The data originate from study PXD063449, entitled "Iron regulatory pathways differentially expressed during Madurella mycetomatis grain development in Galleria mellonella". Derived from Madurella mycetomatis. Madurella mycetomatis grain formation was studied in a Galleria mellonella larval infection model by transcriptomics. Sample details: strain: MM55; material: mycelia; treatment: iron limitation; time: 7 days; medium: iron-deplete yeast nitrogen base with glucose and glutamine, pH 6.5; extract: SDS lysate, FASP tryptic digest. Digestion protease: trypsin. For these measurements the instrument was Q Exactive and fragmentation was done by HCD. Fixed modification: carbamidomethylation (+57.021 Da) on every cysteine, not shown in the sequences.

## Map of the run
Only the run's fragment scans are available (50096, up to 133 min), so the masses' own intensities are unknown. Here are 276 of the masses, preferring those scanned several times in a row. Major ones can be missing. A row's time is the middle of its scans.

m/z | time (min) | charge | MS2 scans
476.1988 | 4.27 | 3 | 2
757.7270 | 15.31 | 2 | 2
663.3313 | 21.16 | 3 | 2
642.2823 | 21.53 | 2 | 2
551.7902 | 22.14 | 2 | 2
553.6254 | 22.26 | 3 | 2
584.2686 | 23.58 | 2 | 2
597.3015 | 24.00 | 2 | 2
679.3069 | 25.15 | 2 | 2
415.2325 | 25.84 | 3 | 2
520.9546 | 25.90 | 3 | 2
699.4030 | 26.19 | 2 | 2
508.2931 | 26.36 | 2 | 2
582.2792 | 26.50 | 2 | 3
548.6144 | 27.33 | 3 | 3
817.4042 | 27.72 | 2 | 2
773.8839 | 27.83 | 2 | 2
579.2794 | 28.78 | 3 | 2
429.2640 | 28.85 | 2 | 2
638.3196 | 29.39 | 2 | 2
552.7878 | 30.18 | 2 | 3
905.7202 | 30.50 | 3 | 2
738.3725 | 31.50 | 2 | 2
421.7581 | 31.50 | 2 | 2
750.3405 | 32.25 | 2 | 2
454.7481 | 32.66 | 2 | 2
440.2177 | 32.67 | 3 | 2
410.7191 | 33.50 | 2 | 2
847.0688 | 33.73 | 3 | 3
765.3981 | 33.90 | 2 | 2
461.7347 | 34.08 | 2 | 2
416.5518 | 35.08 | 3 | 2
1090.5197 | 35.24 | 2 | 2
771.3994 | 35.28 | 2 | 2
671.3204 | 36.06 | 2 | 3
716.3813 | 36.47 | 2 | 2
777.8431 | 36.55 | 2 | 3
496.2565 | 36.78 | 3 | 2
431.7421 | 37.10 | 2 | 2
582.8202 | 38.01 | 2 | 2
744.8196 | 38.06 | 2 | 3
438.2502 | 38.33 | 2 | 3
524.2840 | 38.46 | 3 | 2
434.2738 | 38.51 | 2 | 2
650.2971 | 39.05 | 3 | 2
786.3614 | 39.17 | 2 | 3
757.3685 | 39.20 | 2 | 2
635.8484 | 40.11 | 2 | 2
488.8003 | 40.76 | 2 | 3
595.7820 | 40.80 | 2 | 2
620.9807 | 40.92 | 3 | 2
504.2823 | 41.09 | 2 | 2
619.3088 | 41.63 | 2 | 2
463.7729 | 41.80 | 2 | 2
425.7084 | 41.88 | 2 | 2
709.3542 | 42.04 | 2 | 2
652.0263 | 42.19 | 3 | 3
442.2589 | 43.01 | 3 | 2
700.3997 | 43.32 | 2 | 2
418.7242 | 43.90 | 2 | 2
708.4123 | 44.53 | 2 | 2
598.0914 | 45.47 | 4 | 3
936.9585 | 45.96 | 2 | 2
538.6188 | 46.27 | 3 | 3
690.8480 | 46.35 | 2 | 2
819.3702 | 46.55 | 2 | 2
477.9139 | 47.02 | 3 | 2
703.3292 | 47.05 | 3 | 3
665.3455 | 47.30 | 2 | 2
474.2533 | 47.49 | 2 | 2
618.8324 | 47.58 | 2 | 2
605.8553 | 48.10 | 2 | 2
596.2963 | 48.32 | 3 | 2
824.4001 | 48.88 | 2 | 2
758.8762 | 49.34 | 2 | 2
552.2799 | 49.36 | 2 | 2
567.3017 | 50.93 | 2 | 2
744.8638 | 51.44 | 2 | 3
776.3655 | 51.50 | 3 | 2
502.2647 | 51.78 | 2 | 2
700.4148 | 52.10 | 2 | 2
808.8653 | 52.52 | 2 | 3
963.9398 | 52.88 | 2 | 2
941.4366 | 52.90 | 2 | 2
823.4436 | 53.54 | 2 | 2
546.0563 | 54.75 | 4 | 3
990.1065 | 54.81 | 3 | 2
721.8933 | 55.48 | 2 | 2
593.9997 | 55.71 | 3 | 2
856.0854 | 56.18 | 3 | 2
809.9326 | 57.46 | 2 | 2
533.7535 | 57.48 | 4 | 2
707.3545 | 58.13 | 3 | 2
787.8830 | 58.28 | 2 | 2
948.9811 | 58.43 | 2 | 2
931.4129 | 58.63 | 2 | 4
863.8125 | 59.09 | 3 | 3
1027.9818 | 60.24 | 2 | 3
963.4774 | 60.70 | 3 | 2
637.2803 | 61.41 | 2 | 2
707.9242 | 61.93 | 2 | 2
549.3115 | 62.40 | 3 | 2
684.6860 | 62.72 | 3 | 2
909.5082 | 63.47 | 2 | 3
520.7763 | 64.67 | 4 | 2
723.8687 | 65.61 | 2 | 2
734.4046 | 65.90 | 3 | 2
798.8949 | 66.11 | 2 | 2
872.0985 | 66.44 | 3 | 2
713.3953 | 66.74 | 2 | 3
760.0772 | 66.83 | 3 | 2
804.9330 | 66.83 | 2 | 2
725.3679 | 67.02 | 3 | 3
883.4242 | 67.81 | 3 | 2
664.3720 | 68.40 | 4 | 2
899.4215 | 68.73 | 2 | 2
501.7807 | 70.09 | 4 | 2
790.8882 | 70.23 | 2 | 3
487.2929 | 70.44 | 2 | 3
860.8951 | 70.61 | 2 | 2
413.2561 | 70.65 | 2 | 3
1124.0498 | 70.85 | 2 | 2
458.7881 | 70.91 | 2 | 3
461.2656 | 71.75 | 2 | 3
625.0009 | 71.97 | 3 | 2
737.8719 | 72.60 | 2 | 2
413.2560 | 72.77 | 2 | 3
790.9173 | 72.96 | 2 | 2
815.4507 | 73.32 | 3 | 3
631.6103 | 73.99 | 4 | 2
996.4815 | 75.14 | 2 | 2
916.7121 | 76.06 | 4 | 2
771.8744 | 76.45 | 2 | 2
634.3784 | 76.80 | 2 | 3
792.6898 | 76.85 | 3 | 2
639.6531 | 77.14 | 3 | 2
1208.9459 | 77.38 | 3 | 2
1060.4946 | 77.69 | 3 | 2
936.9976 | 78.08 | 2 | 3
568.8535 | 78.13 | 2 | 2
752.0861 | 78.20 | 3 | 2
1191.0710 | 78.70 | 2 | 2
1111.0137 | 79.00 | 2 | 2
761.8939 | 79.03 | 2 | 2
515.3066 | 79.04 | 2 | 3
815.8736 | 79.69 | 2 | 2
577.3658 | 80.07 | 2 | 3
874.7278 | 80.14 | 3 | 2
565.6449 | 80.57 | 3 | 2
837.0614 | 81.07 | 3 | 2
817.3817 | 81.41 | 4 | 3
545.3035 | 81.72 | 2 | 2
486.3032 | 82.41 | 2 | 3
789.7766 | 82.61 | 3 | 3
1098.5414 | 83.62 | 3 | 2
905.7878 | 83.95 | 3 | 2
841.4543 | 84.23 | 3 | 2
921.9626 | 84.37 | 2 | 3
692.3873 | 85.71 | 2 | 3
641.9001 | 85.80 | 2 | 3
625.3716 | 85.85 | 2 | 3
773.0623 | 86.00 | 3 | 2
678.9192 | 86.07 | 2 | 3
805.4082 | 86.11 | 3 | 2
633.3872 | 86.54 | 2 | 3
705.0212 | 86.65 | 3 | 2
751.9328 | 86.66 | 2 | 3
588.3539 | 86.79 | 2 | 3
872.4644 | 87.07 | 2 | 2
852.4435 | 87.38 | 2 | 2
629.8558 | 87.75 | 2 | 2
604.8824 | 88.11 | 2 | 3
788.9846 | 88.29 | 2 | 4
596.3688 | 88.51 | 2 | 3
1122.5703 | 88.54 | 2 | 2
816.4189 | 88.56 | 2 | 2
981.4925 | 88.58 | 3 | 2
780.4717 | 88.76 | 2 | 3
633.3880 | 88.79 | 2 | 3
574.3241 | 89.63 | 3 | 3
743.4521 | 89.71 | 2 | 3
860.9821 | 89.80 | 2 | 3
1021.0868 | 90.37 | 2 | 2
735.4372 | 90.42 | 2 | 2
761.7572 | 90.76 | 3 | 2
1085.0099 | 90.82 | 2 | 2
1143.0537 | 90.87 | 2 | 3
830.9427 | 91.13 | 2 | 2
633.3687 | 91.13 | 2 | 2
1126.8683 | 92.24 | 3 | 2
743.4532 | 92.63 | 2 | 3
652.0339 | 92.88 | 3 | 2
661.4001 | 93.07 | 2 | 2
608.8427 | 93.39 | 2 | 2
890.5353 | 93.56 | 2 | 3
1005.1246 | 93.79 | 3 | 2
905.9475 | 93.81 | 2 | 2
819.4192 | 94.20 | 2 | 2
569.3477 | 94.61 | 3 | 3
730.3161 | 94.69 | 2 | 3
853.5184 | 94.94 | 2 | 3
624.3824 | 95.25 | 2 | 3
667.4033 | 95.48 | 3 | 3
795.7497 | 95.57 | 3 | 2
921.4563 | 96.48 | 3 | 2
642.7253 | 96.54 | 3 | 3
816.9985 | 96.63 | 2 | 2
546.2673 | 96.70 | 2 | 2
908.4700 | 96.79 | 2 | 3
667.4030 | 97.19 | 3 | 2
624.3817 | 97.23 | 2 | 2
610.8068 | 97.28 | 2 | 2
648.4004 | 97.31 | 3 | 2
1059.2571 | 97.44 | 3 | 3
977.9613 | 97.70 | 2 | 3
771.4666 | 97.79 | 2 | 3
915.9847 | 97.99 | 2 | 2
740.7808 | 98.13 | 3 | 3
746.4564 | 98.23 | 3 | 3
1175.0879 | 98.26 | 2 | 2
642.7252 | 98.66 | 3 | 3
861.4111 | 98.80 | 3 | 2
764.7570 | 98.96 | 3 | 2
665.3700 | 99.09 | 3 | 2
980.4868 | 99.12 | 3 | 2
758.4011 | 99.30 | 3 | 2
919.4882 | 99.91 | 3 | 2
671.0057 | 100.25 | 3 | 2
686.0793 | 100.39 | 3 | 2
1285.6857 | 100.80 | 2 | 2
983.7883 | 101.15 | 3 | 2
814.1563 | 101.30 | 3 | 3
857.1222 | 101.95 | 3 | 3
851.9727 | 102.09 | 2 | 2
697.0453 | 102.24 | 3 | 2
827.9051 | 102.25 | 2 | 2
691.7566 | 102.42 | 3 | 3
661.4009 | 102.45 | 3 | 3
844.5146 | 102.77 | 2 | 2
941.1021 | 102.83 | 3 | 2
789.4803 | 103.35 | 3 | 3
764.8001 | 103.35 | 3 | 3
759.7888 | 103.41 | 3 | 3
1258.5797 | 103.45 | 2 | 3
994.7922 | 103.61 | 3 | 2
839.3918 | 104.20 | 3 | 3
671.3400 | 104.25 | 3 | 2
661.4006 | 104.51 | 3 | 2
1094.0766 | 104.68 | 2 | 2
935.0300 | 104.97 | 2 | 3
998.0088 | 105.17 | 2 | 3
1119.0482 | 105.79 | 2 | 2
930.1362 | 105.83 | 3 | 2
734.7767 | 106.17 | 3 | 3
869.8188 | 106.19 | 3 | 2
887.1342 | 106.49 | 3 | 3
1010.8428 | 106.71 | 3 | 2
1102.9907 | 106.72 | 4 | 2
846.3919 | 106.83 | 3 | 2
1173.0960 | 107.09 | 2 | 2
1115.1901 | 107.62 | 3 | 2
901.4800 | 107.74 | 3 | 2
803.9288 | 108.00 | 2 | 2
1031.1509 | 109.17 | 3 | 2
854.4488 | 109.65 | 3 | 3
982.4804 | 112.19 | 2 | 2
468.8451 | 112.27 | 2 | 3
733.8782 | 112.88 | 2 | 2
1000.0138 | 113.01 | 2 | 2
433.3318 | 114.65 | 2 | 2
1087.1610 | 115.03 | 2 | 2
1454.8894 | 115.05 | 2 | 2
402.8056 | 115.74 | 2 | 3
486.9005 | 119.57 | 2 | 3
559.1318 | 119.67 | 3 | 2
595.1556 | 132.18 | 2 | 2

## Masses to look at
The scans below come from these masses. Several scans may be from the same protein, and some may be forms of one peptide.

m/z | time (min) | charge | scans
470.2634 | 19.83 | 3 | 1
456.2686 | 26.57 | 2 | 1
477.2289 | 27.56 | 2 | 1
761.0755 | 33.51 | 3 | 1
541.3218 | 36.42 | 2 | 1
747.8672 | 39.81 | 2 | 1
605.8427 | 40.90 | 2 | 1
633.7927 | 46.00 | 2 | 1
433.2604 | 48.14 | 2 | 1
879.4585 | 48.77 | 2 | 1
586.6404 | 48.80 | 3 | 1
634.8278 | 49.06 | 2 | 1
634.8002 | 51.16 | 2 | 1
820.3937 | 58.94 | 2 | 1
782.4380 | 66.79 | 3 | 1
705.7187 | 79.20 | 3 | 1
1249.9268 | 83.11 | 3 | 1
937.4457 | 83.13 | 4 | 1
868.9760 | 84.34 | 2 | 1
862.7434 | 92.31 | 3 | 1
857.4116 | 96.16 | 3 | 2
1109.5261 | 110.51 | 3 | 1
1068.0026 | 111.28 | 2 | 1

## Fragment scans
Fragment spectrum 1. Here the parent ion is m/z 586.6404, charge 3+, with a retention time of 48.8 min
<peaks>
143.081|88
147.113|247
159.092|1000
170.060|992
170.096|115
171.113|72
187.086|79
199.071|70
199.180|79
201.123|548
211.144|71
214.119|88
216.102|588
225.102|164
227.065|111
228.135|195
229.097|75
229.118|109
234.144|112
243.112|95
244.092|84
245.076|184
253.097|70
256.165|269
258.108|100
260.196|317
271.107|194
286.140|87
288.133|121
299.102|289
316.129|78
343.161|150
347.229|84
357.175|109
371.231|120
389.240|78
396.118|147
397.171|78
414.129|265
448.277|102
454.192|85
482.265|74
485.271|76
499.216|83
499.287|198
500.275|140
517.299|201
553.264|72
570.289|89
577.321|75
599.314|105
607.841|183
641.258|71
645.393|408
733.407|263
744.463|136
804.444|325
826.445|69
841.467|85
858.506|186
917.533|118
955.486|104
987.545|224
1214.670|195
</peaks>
Labelled peaks: 147.113 [y1 +K], 260.196 [y2 +L], 389.240 [y3 +E], 517.299 [y4 +Q], 645.393 [y5 +K], 744.463 [y6 +V], 858.506 [y7 +N], 987.545 [y8 +E], 1214.670 [y11 +GGL], 607.841 [y11²⁺], 316.129 [b2 +WE], 371.231 [y3-H2O], 499.287 [y4-H2O], 500.275 [y4-NH3], 485.271 [y8-H2O²⁺], 288.133 [a2], 228.135 [int. IGG], 286.140 [int. DIG], 343.161 [int. ENV], 357.175 [int. LEN], 159.092 [immonium W]
Leading candidate: WEDIGGLENVKQELK, 0.99
Another precursor seems to contribute: AALLAGVETLSK (2+, m/z 586.85): 143.081 [b2], 234.144 [y2], 256.165 [b3], 347.229 [y3], 448.277 [y4], 577.321 [y5], 733.407 [y7], 804.444 [y8], 917.533 [y9]

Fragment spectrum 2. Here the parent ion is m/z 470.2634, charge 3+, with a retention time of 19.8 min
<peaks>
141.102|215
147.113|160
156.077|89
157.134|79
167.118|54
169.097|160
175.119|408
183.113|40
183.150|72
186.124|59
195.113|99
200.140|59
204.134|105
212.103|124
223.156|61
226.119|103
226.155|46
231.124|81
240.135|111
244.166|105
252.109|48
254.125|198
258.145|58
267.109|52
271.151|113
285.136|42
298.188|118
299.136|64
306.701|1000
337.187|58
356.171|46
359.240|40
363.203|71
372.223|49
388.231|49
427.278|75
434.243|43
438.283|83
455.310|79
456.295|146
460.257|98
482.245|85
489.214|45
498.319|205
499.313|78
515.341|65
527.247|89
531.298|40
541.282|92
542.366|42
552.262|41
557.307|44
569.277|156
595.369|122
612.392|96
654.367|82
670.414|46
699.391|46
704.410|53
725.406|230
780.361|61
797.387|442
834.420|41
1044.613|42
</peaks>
Labelled peaks: 175.119 [y1 +R], 515.341 [y4 +ALR], 612.392 [y5 +P], 306.701 [y5²⁺], 271.151 [b2 +NR], 482.245 [b4 +PN], 569.277 [b5 +S], 797.387 [b7 +ID], 427.278 [y3-NH3], 498.319 [y4-NH3], 595.369 [y5-NH3], 298.188 [y5-NH3²⁺], 254.125 [b2-NH3], 780.361 [b7-NH3], 541.282 [a5], 141.102 [int. PA-CO], 169.097 [int. PA], 212.103 [int. PN], 299.136 [int. PNS], 438.283 [int. PALR], 527.247 [int. PNSID]
Leading candidate: NRPNSIDPALRR, 0.99

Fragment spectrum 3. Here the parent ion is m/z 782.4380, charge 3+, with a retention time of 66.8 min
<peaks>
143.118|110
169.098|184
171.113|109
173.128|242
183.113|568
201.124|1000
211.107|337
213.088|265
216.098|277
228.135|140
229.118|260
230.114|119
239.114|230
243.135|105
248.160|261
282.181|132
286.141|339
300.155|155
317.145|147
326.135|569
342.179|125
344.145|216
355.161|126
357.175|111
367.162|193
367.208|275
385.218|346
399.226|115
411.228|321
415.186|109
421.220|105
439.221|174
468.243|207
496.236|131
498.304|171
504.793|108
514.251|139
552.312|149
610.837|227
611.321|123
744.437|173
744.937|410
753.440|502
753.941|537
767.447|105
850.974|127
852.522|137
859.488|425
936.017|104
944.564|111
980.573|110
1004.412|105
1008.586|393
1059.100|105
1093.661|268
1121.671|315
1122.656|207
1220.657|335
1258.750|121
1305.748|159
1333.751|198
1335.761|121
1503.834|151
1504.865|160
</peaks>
Labelled peaks: 248.160 [y2 +TK], 385.218 [y3 +H], 498.304 [y4 +I], 852.522 [y7 +ILQ], 753.440 [y13²⁺], 859.488 [y15²⁺ +PD], 229.118 [b2 +EV], 344.145 [b3 +D], 514.251 [b5 +IG], 367.208 [y3-H2O], 744.437 [y13-H2O²⁺], 744.937 [y13-NH3²⁺], 936.017 [y17-NH3²⁺], 211.107 [b2-H2O], 326.135 [b3-H2O], 439.221 [b4-H2O], 496.236 [b5-H2O], 850.974 [b16-H2O²⁺], 201.124 [a2], 286.141 [int. DIG], 399.226 [int. DIGI], 753.941 [y13²⁺ 13C]
Leading candidate: EVDIGIPDPTGRLEILQIHTK picked at isotope +1, 0.90

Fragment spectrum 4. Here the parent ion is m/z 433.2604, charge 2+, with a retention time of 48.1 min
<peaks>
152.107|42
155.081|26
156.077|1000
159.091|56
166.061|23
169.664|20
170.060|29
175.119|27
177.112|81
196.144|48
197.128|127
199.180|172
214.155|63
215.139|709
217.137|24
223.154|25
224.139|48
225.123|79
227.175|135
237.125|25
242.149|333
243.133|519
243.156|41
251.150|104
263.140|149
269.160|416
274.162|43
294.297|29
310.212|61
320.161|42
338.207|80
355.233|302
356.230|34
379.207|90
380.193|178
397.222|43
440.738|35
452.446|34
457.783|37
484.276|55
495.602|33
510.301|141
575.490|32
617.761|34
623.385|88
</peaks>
Labelled peaks: 156.077 [y1 +H], 269.160 [y2 +I], 397.222 [y3 +Q], 510.301 [y4 +L], 623.385 [y5 +I], 243.133 [b2 +LE], 251.150 [y2-H2O], 379.207 [y3-H2O], 380.193 [y3-NH3], 225.123 [b2-H2O], 338.207 [b3-H2O], 215.139 [a2], 199.180 [int. IL-CO], 214.155 [int. LQ-CO], 227.175 [int. IL], 242.149 [int. LQ], 355.233 [int. ILQ], 484.276 [int. EILQ]
Leading candidate: LEILQIH, 0.98

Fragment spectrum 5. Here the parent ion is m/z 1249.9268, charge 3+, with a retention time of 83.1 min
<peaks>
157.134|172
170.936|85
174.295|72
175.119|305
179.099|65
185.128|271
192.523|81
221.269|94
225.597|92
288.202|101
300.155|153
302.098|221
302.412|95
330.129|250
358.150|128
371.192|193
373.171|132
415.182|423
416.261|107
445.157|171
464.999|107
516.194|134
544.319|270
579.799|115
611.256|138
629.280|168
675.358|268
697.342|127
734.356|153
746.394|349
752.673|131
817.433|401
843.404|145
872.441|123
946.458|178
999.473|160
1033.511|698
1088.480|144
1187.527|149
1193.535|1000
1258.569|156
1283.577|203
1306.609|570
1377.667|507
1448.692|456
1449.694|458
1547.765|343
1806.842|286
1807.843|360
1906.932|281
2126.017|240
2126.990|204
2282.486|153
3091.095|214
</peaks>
Labelled peaks: 175.119 [y1 +R], 288.202 [y2 +I], 416.261 [y3 +Q], 544.319 [y4 +Q], 675.358 [y5 +M], 746.394 [y6 +A], 817.433 [y7 +A], 1033.511 [y9 +SE], 1193.535 [y10 +C], 1306.609 [y11 +L], 1377.667 [y12 +A], 1448.692 [y13 +A], 1547.765 [y14 +V], 1806.842 [y17 +GSD], 2126.017 [y20 +GYV], 185.128 [b2 +LA], 300.155 [b3 +D], 415.182 [b4 +D], 629.280 [b6 +VD], 999.473 [b9 +LEQ], 611.256 [b6-H2O], 157.134 [a2], 302.098 [int. ADD], 330.129 [int. DDV], 358.150 [int. HGY], 371.192 [int. LEQ], 373.171 [int. AAET], 445.157 [int. DDVD], 1449.694 [y13 13C], 1807.843 [y17 13C]
Leading candidate: LADDVDLEQIAAETHGYVGSDVAALCSEAAMQQIR picked at isotope +1, 0.99

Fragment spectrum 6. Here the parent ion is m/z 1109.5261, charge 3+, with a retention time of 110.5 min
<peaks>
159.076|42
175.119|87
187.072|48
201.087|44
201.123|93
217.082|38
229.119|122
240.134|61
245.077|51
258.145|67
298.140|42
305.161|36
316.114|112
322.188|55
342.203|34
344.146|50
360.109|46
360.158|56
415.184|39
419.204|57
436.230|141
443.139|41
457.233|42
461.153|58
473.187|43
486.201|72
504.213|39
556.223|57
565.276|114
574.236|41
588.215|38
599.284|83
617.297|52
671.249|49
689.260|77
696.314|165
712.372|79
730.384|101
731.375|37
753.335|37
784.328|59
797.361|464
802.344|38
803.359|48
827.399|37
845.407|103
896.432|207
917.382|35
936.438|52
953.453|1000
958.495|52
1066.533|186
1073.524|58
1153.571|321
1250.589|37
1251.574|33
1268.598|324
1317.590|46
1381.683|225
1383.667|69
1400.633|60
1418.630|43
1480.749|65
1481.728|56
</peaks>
Labelled peaks: 175.119 [y1 +R], 322.188 [y2 +F], 436.230 [y3 +N], 565.276 [y4 +E], 696.314 [y5 +M], 797.361 [y6 +T], 896.432 [y7 +V], 953.453 [y8 +G], 1066.533 [y9 +L], 1153.571 [y10 +S], 1268.598 [y11 +D], 1381.683 [y12 +L], 1480.749 [y13 +V], 258.145 [b2 +EK], 504.213 [b4 +MD], 617.297 [b5 +L], 730.384 [b6 +I], 845.407 [b7 +D], 958.495 [b8 +L], 1073.524 [b9 +D], 1317.590 [b11 +ED], 1418.630 [b12 +T], 305.161 [y2-NH3], 419.204 [y3-NH3], 1250.589 [y11-H2O], 1251.574 [y11-NH3], 240.134 [b2-H2O], 486.201 [b4-H2O], 599.284 [b5-H2O], 712.372 [b6-H2O], 827.399 [b7-H2O], 1400.633 [b12-H2O], 159.076 [int. DA-CO], 187.072 [int. DA], 201.087 [int. AE], 201.123 [int. SL], 217.082 [int. DT], 229.119 [int. DL], 245.077 [int. DE], 316.114 [int. DAE], 342.203 [int. DLI], 344.146 [int. DLD], 360.158 [int. MDL], 415.184 [int. DAEV], 457.233 [int. DLID], 461.153 [int. DEDT], 473.187 [int. DLDE]
Leading candidate: EKMDLIDLDEDTIDAEVLDSLGVTMENFR, 0.99

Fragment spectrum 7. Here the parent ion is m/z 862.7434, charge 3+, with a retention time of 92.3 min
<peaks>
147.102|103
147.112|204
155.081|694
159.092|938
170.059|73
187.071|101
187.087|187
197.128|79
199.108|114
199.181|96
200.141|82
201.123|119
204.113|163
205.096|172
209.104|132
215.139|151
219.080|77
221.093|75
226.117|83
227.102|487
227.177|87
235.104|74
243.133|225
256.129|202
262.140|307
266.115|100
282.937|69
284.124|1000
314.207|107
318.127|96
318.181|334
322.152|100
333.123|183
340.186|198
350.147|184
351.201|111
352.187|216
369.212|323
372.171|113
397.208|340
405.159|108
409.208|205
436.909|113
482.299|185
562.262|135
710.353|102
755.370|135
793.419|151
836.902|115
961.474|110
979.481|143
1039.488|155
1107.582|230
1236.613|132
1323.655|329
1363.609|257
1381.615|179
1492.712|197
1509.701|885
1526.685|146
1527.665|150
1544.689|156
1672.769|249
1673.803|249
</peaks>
Labelled peaks: 147.112 [y1 +K], 262.140 [y2 +D], 409.208 [y3 +F], 793.419 [y6 +RDI], 1107.582 [y9 +SNI], 1236.613 [y10 +E], 1323.655 [y11 +S], 155.081 [b2 +GP], 284.124 [b3 +E], 397.208 [b4 +L], 266.115 [b3-H2O], 256.129 [a3], 369.212 [a4], 187.071 [int. GE], 199.108 [int. PE-CO], 199.181 [int. LL-CO], 201.123 [int. LS], 205.096 [int. FG], 215.139 [int. EL-CO], 227.102 [int. PE], 227.177 [int. LL], 243.133 [int. EL], 314.207 [int. LLS], 340.186 [int. PEL], 159.092 [immonium W]
Leading candidate: GPELLSM(+15.99)WFGESESNIRDIFDK, 0.90 or GPELLSMW(+15.99)FGESESNIRDIFDK, 0.10

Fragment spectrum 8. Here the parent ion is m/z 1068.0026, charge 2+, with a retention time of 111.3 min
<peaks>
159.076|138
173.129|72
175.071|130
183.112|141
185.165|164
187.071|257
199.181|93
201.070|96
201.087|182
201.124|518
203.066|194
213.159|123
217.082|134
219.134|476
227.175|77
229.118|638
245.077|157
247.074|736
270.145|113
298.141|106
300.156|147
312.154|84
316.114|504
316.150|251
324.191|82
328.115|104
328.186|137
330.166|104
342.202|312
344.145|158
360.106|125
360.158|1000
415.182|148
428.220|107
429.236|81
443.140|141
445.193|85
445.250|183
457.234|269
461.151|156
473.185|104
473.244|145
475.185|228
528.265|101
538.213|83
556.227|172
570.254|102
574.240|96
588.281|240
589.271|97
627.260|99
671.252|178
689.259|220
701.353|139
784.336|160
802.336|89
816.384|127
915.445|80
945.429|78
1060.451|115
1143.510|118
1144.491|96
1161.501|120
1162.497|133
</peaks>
Labelled peaks: 219.134 [y2 +SL], 247.074 [b2 +MD], 360.158 [b3 +L], 473.244 [b4 +I], 701.353 [b6 +DL], 816.384 [b7 +D], 945.429 [b8 +E], 1060.451 [b9 +D], 1161.501 [b10 +T], 201.124 [y2-H2O], 316.150 [y3-H2O], 429.236 [y4-H2O], 570.254 [b5-H2O], 445.250 [a4], 300.156 [int. IDA], 312.154 [int. DTI-H2O], 316.114 [int. DAE], 328.186 [int. VLD], 330.166 [int. DTI], 342.202 [int. DLI], 344.145 [int. DLD], 360.106 [int. DED], 415.182 [int. DAEV], 445.193 [int. DTID], 461.151 [int. DEDT], 473.185 [int. DLDE], 1162.497 [b10 13C]
Leading candidate: MDLIDLDEDTIDAEVLDSL, 0.99

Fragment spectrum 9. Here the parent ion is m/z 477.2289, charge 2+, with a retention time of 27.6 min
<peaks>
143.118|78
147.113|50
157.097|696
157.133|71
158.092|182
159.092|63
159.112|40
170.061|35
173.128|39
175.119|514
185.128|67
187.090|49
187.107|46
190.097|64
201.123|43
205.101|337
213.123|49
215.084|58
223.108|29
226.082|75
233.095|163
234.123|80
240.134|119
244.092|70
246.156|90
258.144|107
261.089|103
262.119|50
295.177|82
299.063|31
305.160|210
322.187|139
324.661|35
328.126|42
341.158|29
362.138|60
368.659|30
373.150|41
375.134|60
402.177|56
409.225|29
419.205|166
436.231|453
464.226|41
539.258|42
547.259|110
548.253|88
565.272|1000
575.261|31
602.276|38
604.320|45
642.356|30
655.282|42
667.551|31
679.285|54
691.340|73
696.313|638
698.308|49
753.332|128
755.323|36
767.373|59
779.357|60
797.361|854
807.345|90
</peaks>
Relative to scan 6, this peptide measures about 2373.11 Da lighter. Shared peaks include scan 6's y1, y2, y3, y4, y5 and y6.
Labelled peaks: 175.119 [y1 +R], 322.187 [y2 +F], 436.231 [y3 +N], 565.272 [y4 +E], 696.313 [y5 +M], 797.361 [y6 +T], 157.097 [b2 +GV], 258.144 [b3 +T], 158.092 [y1-NH3], 305.160 [y2-NH3], 419.205 [y3-NH3], 547.259 [y4-H2O], 679.285 [y5-NH3], 779.357 [y6-H2O], 240.134 [b3-H2O], 173.128 [int. VT-CO], 201.123 [int. VT], 205.101 [int. TM-CO], 215.084 [int. TM-H2O], 226.082 [int. EN-H2O], 233.095 [int. TM], 234.123 [int. NF-CO], 244.092 [int. EN], 261.089 [int. ME], 262.119 [int. NF], 362.138 [int. TME], 375.134 [int. MEN]
Leading candidate: GVTMENFR, 0.99

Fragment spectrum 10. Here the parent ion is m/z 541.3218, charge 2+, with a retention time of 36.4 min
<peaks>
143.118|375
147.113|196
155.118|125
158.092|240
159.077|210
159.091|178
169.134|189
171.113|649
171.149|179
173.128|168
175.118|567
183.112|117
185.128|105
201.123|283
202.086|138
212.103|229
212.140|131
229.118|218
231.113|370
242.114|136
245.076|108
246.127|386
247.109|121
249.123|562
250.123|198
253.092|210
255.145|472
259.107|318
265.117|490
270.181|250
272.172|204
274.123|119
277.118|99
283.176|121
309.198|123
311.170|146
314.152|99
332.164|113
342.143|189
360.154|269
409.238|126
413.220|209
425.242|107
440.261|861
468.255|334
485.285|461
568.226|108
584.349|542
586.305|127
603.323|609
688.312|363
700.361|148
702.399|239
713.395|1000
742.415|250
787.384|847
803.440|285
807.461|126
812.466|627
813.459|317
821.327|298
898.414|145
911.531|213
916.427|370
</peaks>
Labelled peaks: 175.118 [y1 +R], 485.285 [y4 +PNV], 584.349 [y5 +V], 713.395 [y6 +E], 812.466 [y7 +V], 911.531 [y8 +V], 171.113 [b2 +VA], 270.181 [b3 +V], 158.092 [y1-NH3], 468.255 [y4-NH3], 143.118 [a2], 311.170 [int. VPN], 425.242 [int. VEVP]
Leading candidate: VAVVEVPNVR, 0.99

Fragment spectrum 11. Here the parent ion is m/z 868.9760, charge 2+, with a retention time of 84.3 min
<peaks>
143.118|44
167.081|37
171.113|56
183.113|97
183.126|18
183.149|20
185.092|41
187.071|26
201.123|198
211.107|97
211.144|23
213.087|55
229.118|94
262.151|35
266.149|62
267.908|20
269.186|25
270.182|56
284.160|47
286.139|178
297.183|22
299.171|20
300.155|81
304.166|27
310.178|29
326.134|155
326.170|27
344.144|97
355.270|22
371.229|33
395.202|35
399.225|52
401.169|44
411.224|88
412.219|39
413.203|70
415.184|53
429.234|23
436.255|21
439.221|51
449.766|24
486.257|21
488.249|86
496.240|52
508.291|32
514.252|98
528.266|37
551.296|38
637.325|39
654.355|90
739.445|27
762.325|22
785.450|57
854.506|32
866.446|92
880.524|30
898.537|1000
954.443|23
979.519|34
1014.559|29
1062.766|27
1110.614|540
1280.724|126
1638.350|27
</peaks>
Labelled peaks: 898.537 [y8], 449.766 [y8²⁺], 1110.614 [y10 +PD], 1280.724 [y12 +GI], 229.118 [b2 +EV], 344.144 [b3 +D], 514.252 [b5 +IG], 880.524 [y8-H2O], 211.107 [b2-H2O], 326.134 [b3-H2O], 439.221 [b4-H2O], 496.240 [b5-H2O], 201.123 [a2], 486.257 [a5], 143.118 [int. IG-CO], 171.113 [int. IG], 183.149 [int. IP-CO], 185.092 [int. PD-CO], 211.144 [int. IP], 213.087 [int. PD], 286.139 [int. DIG], 326.170 [int. IPD], 399.225 [int. DIGI], 654.355 [int. PTGRLE]
Leading candidate: EVDIGIPDPTGRLEIL, 0.90

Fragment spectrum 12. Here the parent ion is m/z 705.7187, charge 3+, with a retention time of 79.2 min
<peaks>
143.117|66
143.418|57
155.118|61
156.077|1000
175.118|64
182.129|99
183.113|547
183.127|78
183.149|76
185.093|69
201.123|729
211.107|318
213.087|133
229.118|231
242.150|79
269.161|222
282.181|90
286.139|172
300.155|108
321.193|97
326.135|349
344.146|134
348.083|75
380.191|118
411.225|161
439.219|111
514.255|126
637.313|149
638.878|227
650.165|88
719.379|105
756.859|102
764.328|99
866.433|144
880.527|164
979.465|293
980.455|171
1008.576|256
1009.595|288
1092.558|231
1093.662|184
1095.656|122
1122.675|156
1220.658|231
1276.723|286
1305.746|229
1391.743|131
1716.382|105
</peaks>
Against scan 11, the neutral mass is about 378.20 Da heavier. The peaks in common include scan 11's b2, b3 and b5. Moved by the same mass, divided by the ion's charge: scan 11's y8 to 1276.723 (y11 here), y8²⁺ to 638.878 (y11²⁺ here).
Labelled peaks: 156.077 [y1 +H], 269.161 [y2 +I], 1276.723 [y11], 638.878 [y11²⁺], 1391.743 [y12 +D], 229.118 [b2 +EV], 344.146 [b3 +D], 514.255 [b5 +IG], 380.191 [y3-NH3], 211.107 [b2-H2O], 326.135 [b3-H2O], 439.219 [b4-H2O], 201.123 [a2], 185.093 [int. PD-CO], 213.087 [int. PD], 242.150 [int. LQ], 286.139 [int. DIG]
Leading candidate: EVDIGIPDPTGRLEILQIH, 0.90

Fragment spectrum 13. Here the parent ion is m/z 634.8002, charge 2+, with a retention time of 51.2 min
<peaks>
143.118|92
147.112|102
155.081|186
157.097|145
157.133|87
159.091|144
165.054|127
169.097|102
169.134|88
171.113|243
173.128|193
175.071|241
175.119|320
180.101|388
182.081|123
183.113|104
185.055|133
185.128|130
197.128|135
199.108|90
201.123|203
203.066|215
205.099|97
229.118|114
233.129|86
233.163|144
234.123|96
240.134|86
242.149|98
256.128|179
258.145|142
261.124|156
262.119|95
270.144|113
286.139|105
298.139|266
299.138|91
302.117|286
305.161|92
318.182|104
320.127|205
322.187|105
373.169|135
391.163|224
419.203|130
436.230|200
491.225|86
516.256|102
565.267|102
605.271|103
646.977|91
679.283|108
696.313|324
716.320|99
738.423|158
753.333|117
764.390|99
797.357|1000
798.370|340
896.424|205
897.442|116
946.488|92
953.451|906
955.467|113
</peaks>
Against scan 9, the neutral mass is about 315.14 Da heavier. The peaks in common include that scan's y1, y2, y3, y4, y5 and y6.
Labelled peaks: 175.119 [y1 +R], 322.187 [y2 +F], 436.230 [y3 +N], 565.267 [y4 +E], 696.313 [y5 +M], 797.357 [y6 +T], 896.424 [y7 +V], 953.451 [y8 +G], 203.066 [b2 +DS], 373.169 [b4 +LG], 305.161 [y2-NH3], 419.203 [y3-NH3], 679.283 [y5-NH3], 185.055 [b2-H2O], 298.139 [b3-H2O], 175.071 [a2], 143.118 [int. LG-CO], 157.097 [int. GV], 171.113 [int. LG], 173.128 [int. SL-CO], 183.113 [int. SL-H2O], 201.123 [int. SL], 234.123 [int. NF-CO], 240.134 [int. SLG-H2O], 258.145 [int. SLG], 262.119 [int. NF], 391.163 [int. ENF]
Leading candidate: DSLGVTMENFR, 0.99

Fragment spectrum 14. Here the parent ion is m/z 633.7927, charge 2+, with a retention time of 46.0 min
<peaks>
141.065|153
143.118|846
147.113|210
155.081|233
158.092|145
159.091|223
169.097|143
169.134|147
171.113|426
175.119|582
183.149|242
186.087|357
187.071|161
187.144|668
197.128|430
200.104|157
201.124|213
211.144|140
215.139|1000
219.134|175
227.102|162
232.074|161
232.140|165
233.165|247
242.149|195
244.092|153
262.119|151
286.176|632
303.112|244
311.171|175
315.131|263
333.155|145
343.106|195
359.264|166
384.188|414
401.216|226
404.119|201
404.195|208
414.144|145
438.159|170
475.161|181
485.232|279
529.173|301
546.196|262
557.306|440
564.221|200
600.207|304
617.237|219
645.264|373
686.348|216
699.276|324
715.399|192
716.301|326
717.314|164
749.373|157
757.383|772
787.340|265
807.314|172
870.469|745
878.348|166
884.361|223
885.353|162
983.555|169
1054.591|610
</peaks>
Labelled peaks: 219.134 [y2 +IS], 171.113 [b2 +AV], 242.149 [b3 +A], 485.232 [b5 +NE], 645.264 [b6 +C], 716.301 [b7 +A], 787.340 [b8 +A], 201.124 [y2-H2O], 699.276 [b7-NH3], 884.361 [b9-NH3], 143.118 [a2]
Leading candidate: AVANECAANFIS, 0.99

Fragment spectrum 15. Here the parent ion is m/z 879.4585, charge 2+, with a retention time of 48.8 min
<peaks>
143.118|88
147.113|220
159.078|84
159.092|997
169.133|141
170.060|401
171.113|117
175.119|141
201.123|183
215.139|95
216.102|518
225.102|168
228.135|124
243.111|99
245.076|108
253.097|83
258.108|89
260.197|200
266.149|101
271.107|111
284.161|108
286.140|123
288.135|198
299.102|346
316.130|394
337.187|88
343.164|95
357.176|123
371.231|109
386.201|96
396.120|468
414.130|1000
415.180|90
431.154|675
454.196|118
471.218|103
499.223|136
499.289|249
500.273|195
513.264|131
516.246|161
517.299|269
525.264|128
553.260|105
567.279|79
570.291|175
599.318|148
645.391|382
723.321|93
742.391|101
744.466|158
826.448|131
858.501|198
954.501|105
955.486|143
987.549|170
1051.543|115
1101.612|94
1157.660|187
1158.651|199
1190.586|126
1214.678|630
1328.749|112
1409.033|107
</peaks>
Same neutral mass as scan 1, at another charge and at about the same time. Shared peaks include scan 1's y1, y2, y4, y5, y6, y7, y8 and y11.
Labelled peaks: 147.113 [y1 +K], 260.197 [y2 +L], 517.299 [y4 +QE], 645.391 [y5 +K], 744.466 [y6 +V], 858.501 [y7 +N], 987.549 [y8 +E], 1157.660 [y10 +GL], 1214.678 [y11 +G], 316.130 [b2 +WE], 431.154 [b3 +D], 371.231 [y3-H2O], 499.289 [y4-H2O], 500.273 [y4-NH3], 599.318 [y11-NH3²⁺], 288.135 [a2], 143.118 [int. IG-CO], 171.113 [int. IG], 228.135 [int. IGG], 245.076 [int. ED], 258.108 [int. QE], 286.140 [int. DIG], 343.164 [int. ENV], 357.176 [int. LEN], 415.180 [int. EDIG], 159.092 [immonium W]
Leading candidate: WEDIGGLENVKQELK, 0.99

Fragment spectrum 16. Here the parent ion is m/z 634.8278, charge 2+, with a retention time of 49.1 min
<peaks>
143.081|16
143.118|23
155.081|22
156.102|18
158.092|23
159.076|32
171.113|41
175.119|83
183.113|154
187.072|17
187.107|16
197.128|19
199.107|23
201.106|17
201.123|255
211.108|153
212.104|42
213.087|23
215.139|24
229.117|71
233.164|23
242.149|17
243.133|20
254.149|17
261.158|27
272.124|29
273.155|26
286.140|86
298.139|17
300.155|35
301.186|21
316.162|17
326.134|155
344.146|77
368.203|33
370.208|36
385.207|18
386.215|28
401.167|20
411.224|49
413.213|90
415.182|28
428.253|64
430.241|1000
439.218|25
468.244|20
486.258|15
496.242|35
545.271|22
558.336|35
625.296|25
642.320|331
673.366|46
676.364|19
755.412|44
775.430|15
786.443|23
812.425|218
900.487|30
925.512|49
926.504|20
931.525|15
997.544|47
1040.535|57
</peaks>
Compared with scan 11, this peptide measures about 468.30 Da lighter. Recurring here: scan 11's b2 and b3. Shifted by that mass: that scan's y8 to 430.241 (y4 here), y10 to 642.320 (y6 here), y12 to 812.425 (y8 here).
Labelled peaks: 175.119 [y1 +R], 430.241 [y4 +PTG], 545.271 [y5 +D], 642.320 [y6 +P], 755.412 [y7 +I], 812.425 [y8 +G], 925.512 [y9 +I], 1040.535 [y10 +D], 229.117 [b2 +EV], 344.146 [b3 +D], 158.092 [y1-NH3], 316.162 [y3-NH3], 413.213 [y4-NH3], 625.296 [y6-NH3], 211.108 [b2-H2O], 326.134 [b3-H2O], 439.218 [b4-H2O], 496.242 [b5-H2O], 201.123 [a2], 143.118 [int. IG-CO], 159.076 [int. TG], 171.113 [int. IG], 199.107 [int. PT], 213.087 [int. PD], 286.140 [int. DIG], 385.207 [int. VDIG]
Leading candidate: EVDIGIPDPTGR, 0.99

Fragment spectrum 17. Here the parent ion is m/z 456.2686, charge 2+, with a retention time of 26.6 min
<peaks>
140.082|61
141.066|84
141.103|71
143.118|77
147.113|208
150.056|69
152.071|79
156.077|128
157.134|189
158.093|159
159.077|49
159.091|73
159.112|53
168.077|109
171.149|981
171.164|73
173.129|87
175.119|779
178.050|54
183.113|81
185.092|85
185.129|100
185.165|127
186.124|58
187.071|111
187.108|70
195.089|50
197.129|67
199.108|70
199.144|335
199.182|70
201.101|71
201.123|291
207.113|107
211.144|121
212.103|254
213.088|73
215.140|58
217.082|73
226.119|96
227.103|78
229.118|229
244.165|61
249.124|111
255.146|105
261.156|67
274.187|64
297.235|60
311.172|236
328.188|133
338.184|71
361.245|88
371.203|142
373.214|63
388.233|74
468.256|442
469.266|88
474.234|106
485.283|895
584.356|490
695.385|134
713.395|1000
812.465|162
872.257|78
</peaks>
Against scan 10, the neutral mass is about 170.11 Da lighter. Shared peaks include that scan's y1, y4, y5, y6 and y7.
Labelled peaks: 175.119 [y1 +R], 274.187 [y2 +V], 388.233 [y3 +N], 485.283 [y4 +P], 584.356 [y5 +V], 713.395 [y6 +E], 812.465 [y7 +V], 199.144 [b2 +VV], 328.188 [b3 +E], 158.093 [y1-NH3], 371.203 [y3-NH3], 468.256 [y4-NH3], 695.385 [y6-H2O], 171.149 [a2], 197.129 [int. VP], 201.123 [int. VE-CO], 212.103 [int. PN], 229.118 [int. VE], 311.172 [int. VPN]
Leading candidate: VVEVPNVR, 0.99

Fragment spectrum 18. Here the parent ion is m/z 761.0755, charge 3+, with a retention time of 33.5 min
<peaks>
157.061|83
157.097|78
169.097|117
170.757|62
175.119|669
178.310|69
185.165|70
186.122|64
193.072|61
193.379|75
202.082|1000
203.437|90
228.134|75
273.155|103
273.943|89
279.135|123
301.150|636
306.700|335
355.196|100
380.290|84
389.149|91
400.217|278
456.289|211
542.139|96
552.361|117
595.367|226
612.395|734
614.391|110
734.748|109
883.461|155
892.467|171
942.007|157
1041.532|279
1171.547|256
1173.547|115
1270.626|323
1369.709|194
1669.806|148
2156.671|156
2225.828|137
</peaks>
Against scan 2, the neutral mass is about 872.44 Da heavier. Shared peaks include scan 2's y1, y5 and y5²⁺.
Labelled peaks: 175.119 [y1 +R], 612.395 [y5], 306.700 [y5²⁺], 202.082 [b2 +SN], 301.150 [b3 +V], 400.217 [b4 +V], 595.367 [y5-NH3], 883.461 [y16-NH3²⁺], 273.155 [a3], 169.097 [int. PA]
Leading candidate: SNVVVMAATNRPNSIDPALRR, 0.90

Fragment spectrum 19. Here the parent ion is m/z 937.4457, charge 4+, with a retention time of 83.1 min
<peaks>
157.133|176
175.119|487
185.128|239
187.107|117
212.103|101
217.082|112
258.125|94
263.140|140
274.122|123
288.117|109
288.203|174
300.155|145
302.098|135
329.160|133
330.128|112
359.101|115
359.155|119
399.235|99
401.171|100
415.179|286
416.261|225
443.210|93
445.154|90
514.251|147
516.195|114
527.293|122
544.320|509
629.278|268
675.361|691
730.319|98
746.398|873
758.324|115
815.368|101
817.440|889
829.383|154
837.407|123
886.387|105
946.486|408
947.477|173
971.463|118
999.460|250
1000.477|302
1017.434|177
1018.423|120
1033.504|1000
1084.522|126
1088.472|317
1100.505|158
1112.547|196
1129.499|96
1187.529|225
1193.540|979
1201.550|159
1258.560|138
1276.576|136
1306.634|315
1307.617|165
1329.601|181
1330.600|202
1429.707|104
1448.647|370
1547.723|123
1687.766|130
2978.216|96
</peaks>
Labelled peaks: 175.119 [y1 +R], 288.203 [y2 +I], 416.261 [y3 +Q], 544.320 [y4 +Q], 675.361 [y5 +M], 746.398 [y6 +A], 817.440 [y7 +A], 946.486 [y8 +E], 1033.504 [y9 +S], 1193.540 [y10 +C], 1306.634 [y11 +L], 185.128 [b2 +LA], 300.155 [b3 +D], 415.179 [b4 +D], 514.251 [b5 +V], 629.278 [b6 +D], 999.460 [b9 +LEQ], 1112.547 [b10 +I], 1100.505 [b21²⁺], 399.235 [y3-NH3], 527.293 [y4-NH3], 157.133 [a2], 971.463 [a9], 217.082 [int. SE], 263.140 [int. YV], 274.122 [int. LC], 288.117 [int. SEA], 302.098 [int. ADD], 330.128 [int. DDV], 359.155 [int. VGSD], 443.210 [int. DVDL], 445.154 [int. DDVD]
Leading candidate: LADDVDLEQIAAETHGYVGSDVAALCSEAAMQQIR, 0.99

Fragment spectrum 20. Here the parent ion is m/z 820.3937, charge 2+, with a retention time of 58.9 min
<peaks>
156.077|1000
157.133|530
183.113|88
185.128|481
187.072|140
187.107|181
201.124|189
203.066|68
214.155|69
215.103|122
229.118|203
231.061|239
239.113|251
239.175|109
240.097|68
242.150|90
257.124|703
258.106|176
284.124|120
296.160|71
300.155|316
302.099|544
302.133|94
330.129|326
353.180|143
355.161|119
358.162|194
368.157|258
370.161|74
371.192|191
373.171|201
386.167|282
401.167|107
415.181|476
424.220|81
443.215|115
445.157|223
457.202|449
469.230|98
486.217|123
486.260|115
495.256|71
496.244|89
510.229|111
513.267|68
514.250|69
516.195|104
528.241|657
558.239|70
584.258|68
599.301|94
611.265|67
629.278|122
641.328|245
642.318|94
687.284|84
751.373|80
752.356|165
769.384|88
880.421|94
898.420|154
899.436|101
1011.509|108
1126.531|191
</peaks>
Relative to scan 19, this peptide measures about 2106.98 Da lighter. Shared peaks include that scan's b2, b3, b4, b5 and b6.
Labelled peaks: 156.077 [y1 +H], 257.124 [y2 +T], 386.167 [y3 +E], 457.202 [y4 +A], 528.241 [y5 +A], 641.328 [y6 +I], 769.384 [y7 +Q], 898.420 [y8 +E], 1011.509 [y9 +L], 1126.531 [y10 +D], 185.128 [b2 +LA], 300.155 [b3 +D], 415.181 [b4 +D], 514.250 [b5 +V], 629.278 [b6 +D], 239.113 [y2-H2O], 368.157 [y3-H2O], 510.229 [y5-H2O], 751.373 [y7-H2O], 752.356 [y7-NH3], 880.421 [y8-H2O], 496.244 [b5-H2O], 611.265 [b6-H2O], 157.133 [a2], 187.072 [int. AD], 187.107 [int. DV-CO], 201.124 [int. DL-CO], 203.066 [int. DD-CO], 214.155 [int. QI-CO], 215.103 [int. DV], 229.118 [int. DL], 231.061 [int. DD], 242.150 [int. QI], 284.124 [int. AET-H2O], 302.099 [int. ADD], 302.133 [int. AET], 330.129 [int. DDV], 353.180 [int. LEQ-H2O], 358.162 [int. DLE], 371.192 [int. LEQ], 373.171 [int. AAET], 401.167 [int. ADDV], 443.215 [int. DVDL], 445.157 [int. DDVD], 486.217 [int. DLEQ]
Leading candidate: LADDVDLEQIAAETH, 0.99

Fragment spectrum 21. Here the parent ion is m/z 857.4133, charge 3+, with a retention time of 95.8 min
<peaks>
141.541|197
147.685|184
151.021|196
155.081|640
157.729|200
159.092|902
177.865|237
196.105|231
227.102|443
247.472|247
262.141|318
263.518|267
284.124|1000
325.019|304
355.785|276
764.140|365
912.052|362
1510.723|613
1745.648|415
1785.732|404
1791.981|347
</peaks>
Against scan 7, this peptide measures about 15.99 Da lighter. Shared peaks include scan 7's b2, b3 and y2.
Labelled peaks: 262.141 [y2 +DK], 155.081 [b2 +GP], 284.124 [b3 +E], 196.105 [y3-H2O²⁺], 159.092 [immonium W]
Leading candidate: GPELLSMWFGESESNIRDIFDK, 0.60 or other, 0.40

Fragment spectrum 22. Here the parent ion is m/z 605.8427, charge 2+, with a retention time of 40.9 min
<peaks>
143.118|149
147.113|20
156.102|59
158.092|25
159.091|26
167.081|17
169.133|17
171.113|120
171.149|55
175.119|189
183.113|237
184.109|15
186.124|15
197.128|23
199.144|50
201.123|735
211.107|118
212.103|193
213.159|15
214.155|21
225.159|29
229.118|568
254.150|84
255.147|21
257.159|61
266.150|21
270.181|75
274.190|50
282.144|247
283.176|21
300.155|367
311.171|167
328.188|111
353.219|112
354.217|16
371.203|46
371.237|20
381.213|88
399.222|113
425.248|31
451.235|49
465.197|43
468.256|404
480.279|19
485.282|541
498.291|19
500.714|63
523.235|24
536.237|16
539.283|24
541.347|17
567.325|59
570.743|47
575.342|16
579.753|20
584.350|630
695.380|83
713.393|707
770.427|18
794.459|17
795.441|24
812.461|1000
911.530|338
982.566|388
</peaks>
Relative to scan 10, the neutral mass is about 129.04 Da heavier. Shared peaks include scan 10's y1, y4, y5, y6, y7 and y8. Moved by the same mass: scan 10's b2 to 300.155 (b3 here), b3 to 399.222 (b4 here).
Labelled peaks: 175.119 [y1 +R], 274.190 [y2 +V], 485.282 [y4 +PN], 584.350 [y5 +V], 713.393 [y6 +E], 812.461 [y7 +V], 911.530 [y8 +V], 982.566 [y9 +A], 229.118 [b2 +EV], 300.155 [b3 +A], 399.222 [b4 +V], 498.291 [b5 +V], 158.092 [y1-NH3], 257.159 [y2-NH3], 371.203 [y3-NH3], 468.256 [y4-NH3], 567.325 [y5-NH3], 695.380 [y6-H2O], 795.441 [y7-NH3], 211.107 [b2-H2O], 282.144 [b3-H2O], 381.213 [b4-H2O], 480.279 [b5-H2O], 201.123 [a2], 143.118 [int. VA-CO], 169.133 [int. VP-CO], 171.113 [int. VA], 171.149 [int. VV-CO], 184.109 [int. PN-CO], 197.128 [int. VP], 199.144 [int. VV], 212.103 [int. PN], 270.181 [int. VAV], 311.171 [int. VPN], 328.188 [int. VVE]
Leading candidate: EVAVVEVPNVR, 0.99

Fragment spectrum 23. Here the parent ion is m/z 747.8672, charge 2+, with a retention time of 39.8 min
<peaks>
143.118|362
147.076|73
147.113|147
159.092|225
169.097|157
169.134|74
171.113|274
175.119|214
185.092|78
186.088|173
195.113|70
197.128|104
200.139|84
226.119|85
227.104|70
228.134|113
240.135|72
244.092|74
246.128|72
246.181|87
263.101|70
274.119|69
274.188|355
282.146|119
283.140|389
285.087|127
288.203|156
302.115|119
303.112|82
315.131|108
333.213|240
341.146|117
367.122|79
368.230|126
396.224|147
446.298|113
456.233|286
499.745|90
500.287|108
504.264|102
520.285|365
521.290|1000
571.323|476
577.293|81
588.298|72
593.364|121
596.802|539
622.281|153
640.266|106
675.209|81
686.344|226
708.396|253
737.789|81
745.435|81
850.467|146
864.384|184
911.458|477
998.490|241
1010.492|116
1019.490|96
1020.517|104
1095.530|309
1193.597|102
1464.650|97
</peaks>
Labelled peaks: 147.113 [y1 +K], 246.181 [y2 +V], 333.213 [y3 +S], 446.298 [y4 +I], 593.364 [y5 +F], 708.396 [y6 +N(+0.98)], 850.467 [y8 +AA], 1010.492 [y9 +C], 171.113 [b2 +AV], 143.118 [a2]
Leading candidate: AVANECAAN(+0.98)FISVK, 0.99

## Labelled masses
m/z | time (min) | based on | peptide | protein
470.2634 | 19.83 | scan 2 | NRPNSIDPALRR | Cell division control protein 48 (A0A175VYV0)
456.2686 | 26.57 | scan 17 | VVEVPNVR | Cell division control protein 48 (A0A175VYV0)
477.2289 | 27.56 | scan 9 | GVTMENFR | Cell division control protein 48 (A0A175VYV0)
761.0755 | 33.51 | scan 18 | SNVVVMAATNRPNSIDPALRR | Cell division control protein 48 (A0A175VYV0)
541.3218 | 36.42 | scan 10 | VAVVEVPNVR | Cell division control protein 48 (A0A175VYV0)
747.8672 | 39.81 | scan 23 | AVANECAAN(+0.98)FISVK | Cell division control protein 48 (A0A175VYV0)
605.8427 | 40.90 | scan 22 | EVAVVEVPNVR | Cell division control protein 48 (A0A175VYV0)
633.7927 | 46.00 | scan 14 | AVANECAANFIS | Cell division control protein 48 (A0A175VYV0)
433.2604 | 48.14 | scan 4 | LEILQIH | Cell division control protein 48 (A0A175VYV0)
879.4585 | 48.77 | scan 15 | WEDIGGLENVKQELK | Cell division control protein 48 (A0A175VYV0)
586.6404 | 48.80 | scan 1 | WEDIGGLENVKQELK | Cell division control protein 48 (A0A175VYV0)
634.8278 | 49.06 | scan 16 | EVDIGIPDPTGR | Cell division control protein 48 (A0A175VYV0)
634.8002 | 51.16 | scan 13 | DSLGVTMENFR | Cell division control protein 48 (A0A175VYV0)
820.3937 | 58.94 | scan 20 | LADDVDLEQIAAETH | Cell division control protein 48 (A0A175VYV0)
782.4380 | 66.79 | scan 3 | EVDIGIPDPTGRLEILQIHTK picked at isotope +1 | Cell division control protein 48 (A0A175VYV0)
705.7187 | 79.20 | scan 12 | EVDIGIPDPTGRLEILQIH | Cell division control protein 48 (A0A175VYV0)
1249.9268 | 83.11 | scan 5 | LADDVDLEQIAAETHGYVGSDVAALCSEAAMQQIR picked at isotope +1 | Cell division control protein 48 (A0A175VYV0)
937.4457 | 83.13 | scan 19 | LADDVDLEQIAAETHGYVGSDVAALCSEAAMQQIR | Cell division control protein 48 (A0A175VYV0)
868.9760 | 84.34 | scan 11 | EVDIGIPDPTGRLEIL | Cell division control protein 48 (A0A175VYV0)
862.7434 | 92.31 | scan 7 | GPELLSM(+15.99)WFGESESNIRDIFDK (site uncertain) | Cell division control protein 48 (A0A175VYV0)
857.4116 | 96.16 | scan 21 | GPELLSMWFGESESNIRDIFDK (uncertain) | Cell division control protein 48 (A0A175VYV0), if the peptide is right
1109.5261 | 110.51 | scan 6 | EKMDLIDLDEDTIDAEVLDSLGVTMENFR | Cell division control protein 48 (A0A175VYV0)
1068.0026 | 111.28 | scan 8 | MDLIDLDEDTIDAEVLDSL | Cell division control protein 48 (A0A175VYV0)

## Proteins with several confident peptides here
- Scans 1, 2, 3, 4, 5, 6, 7, 8, 9, 10, 11, 12, 13, 14, 15, 16, 17, 18, 19, 20, 22 and 23: 20 peptides of Cell division control protein 48 (MMYC01_207717, A0A175VYV0). These scans cover residues 359-379, 386-406, 410-473, 486-511 and 551-586 of its 814 residues. Scan 21 may belong here too.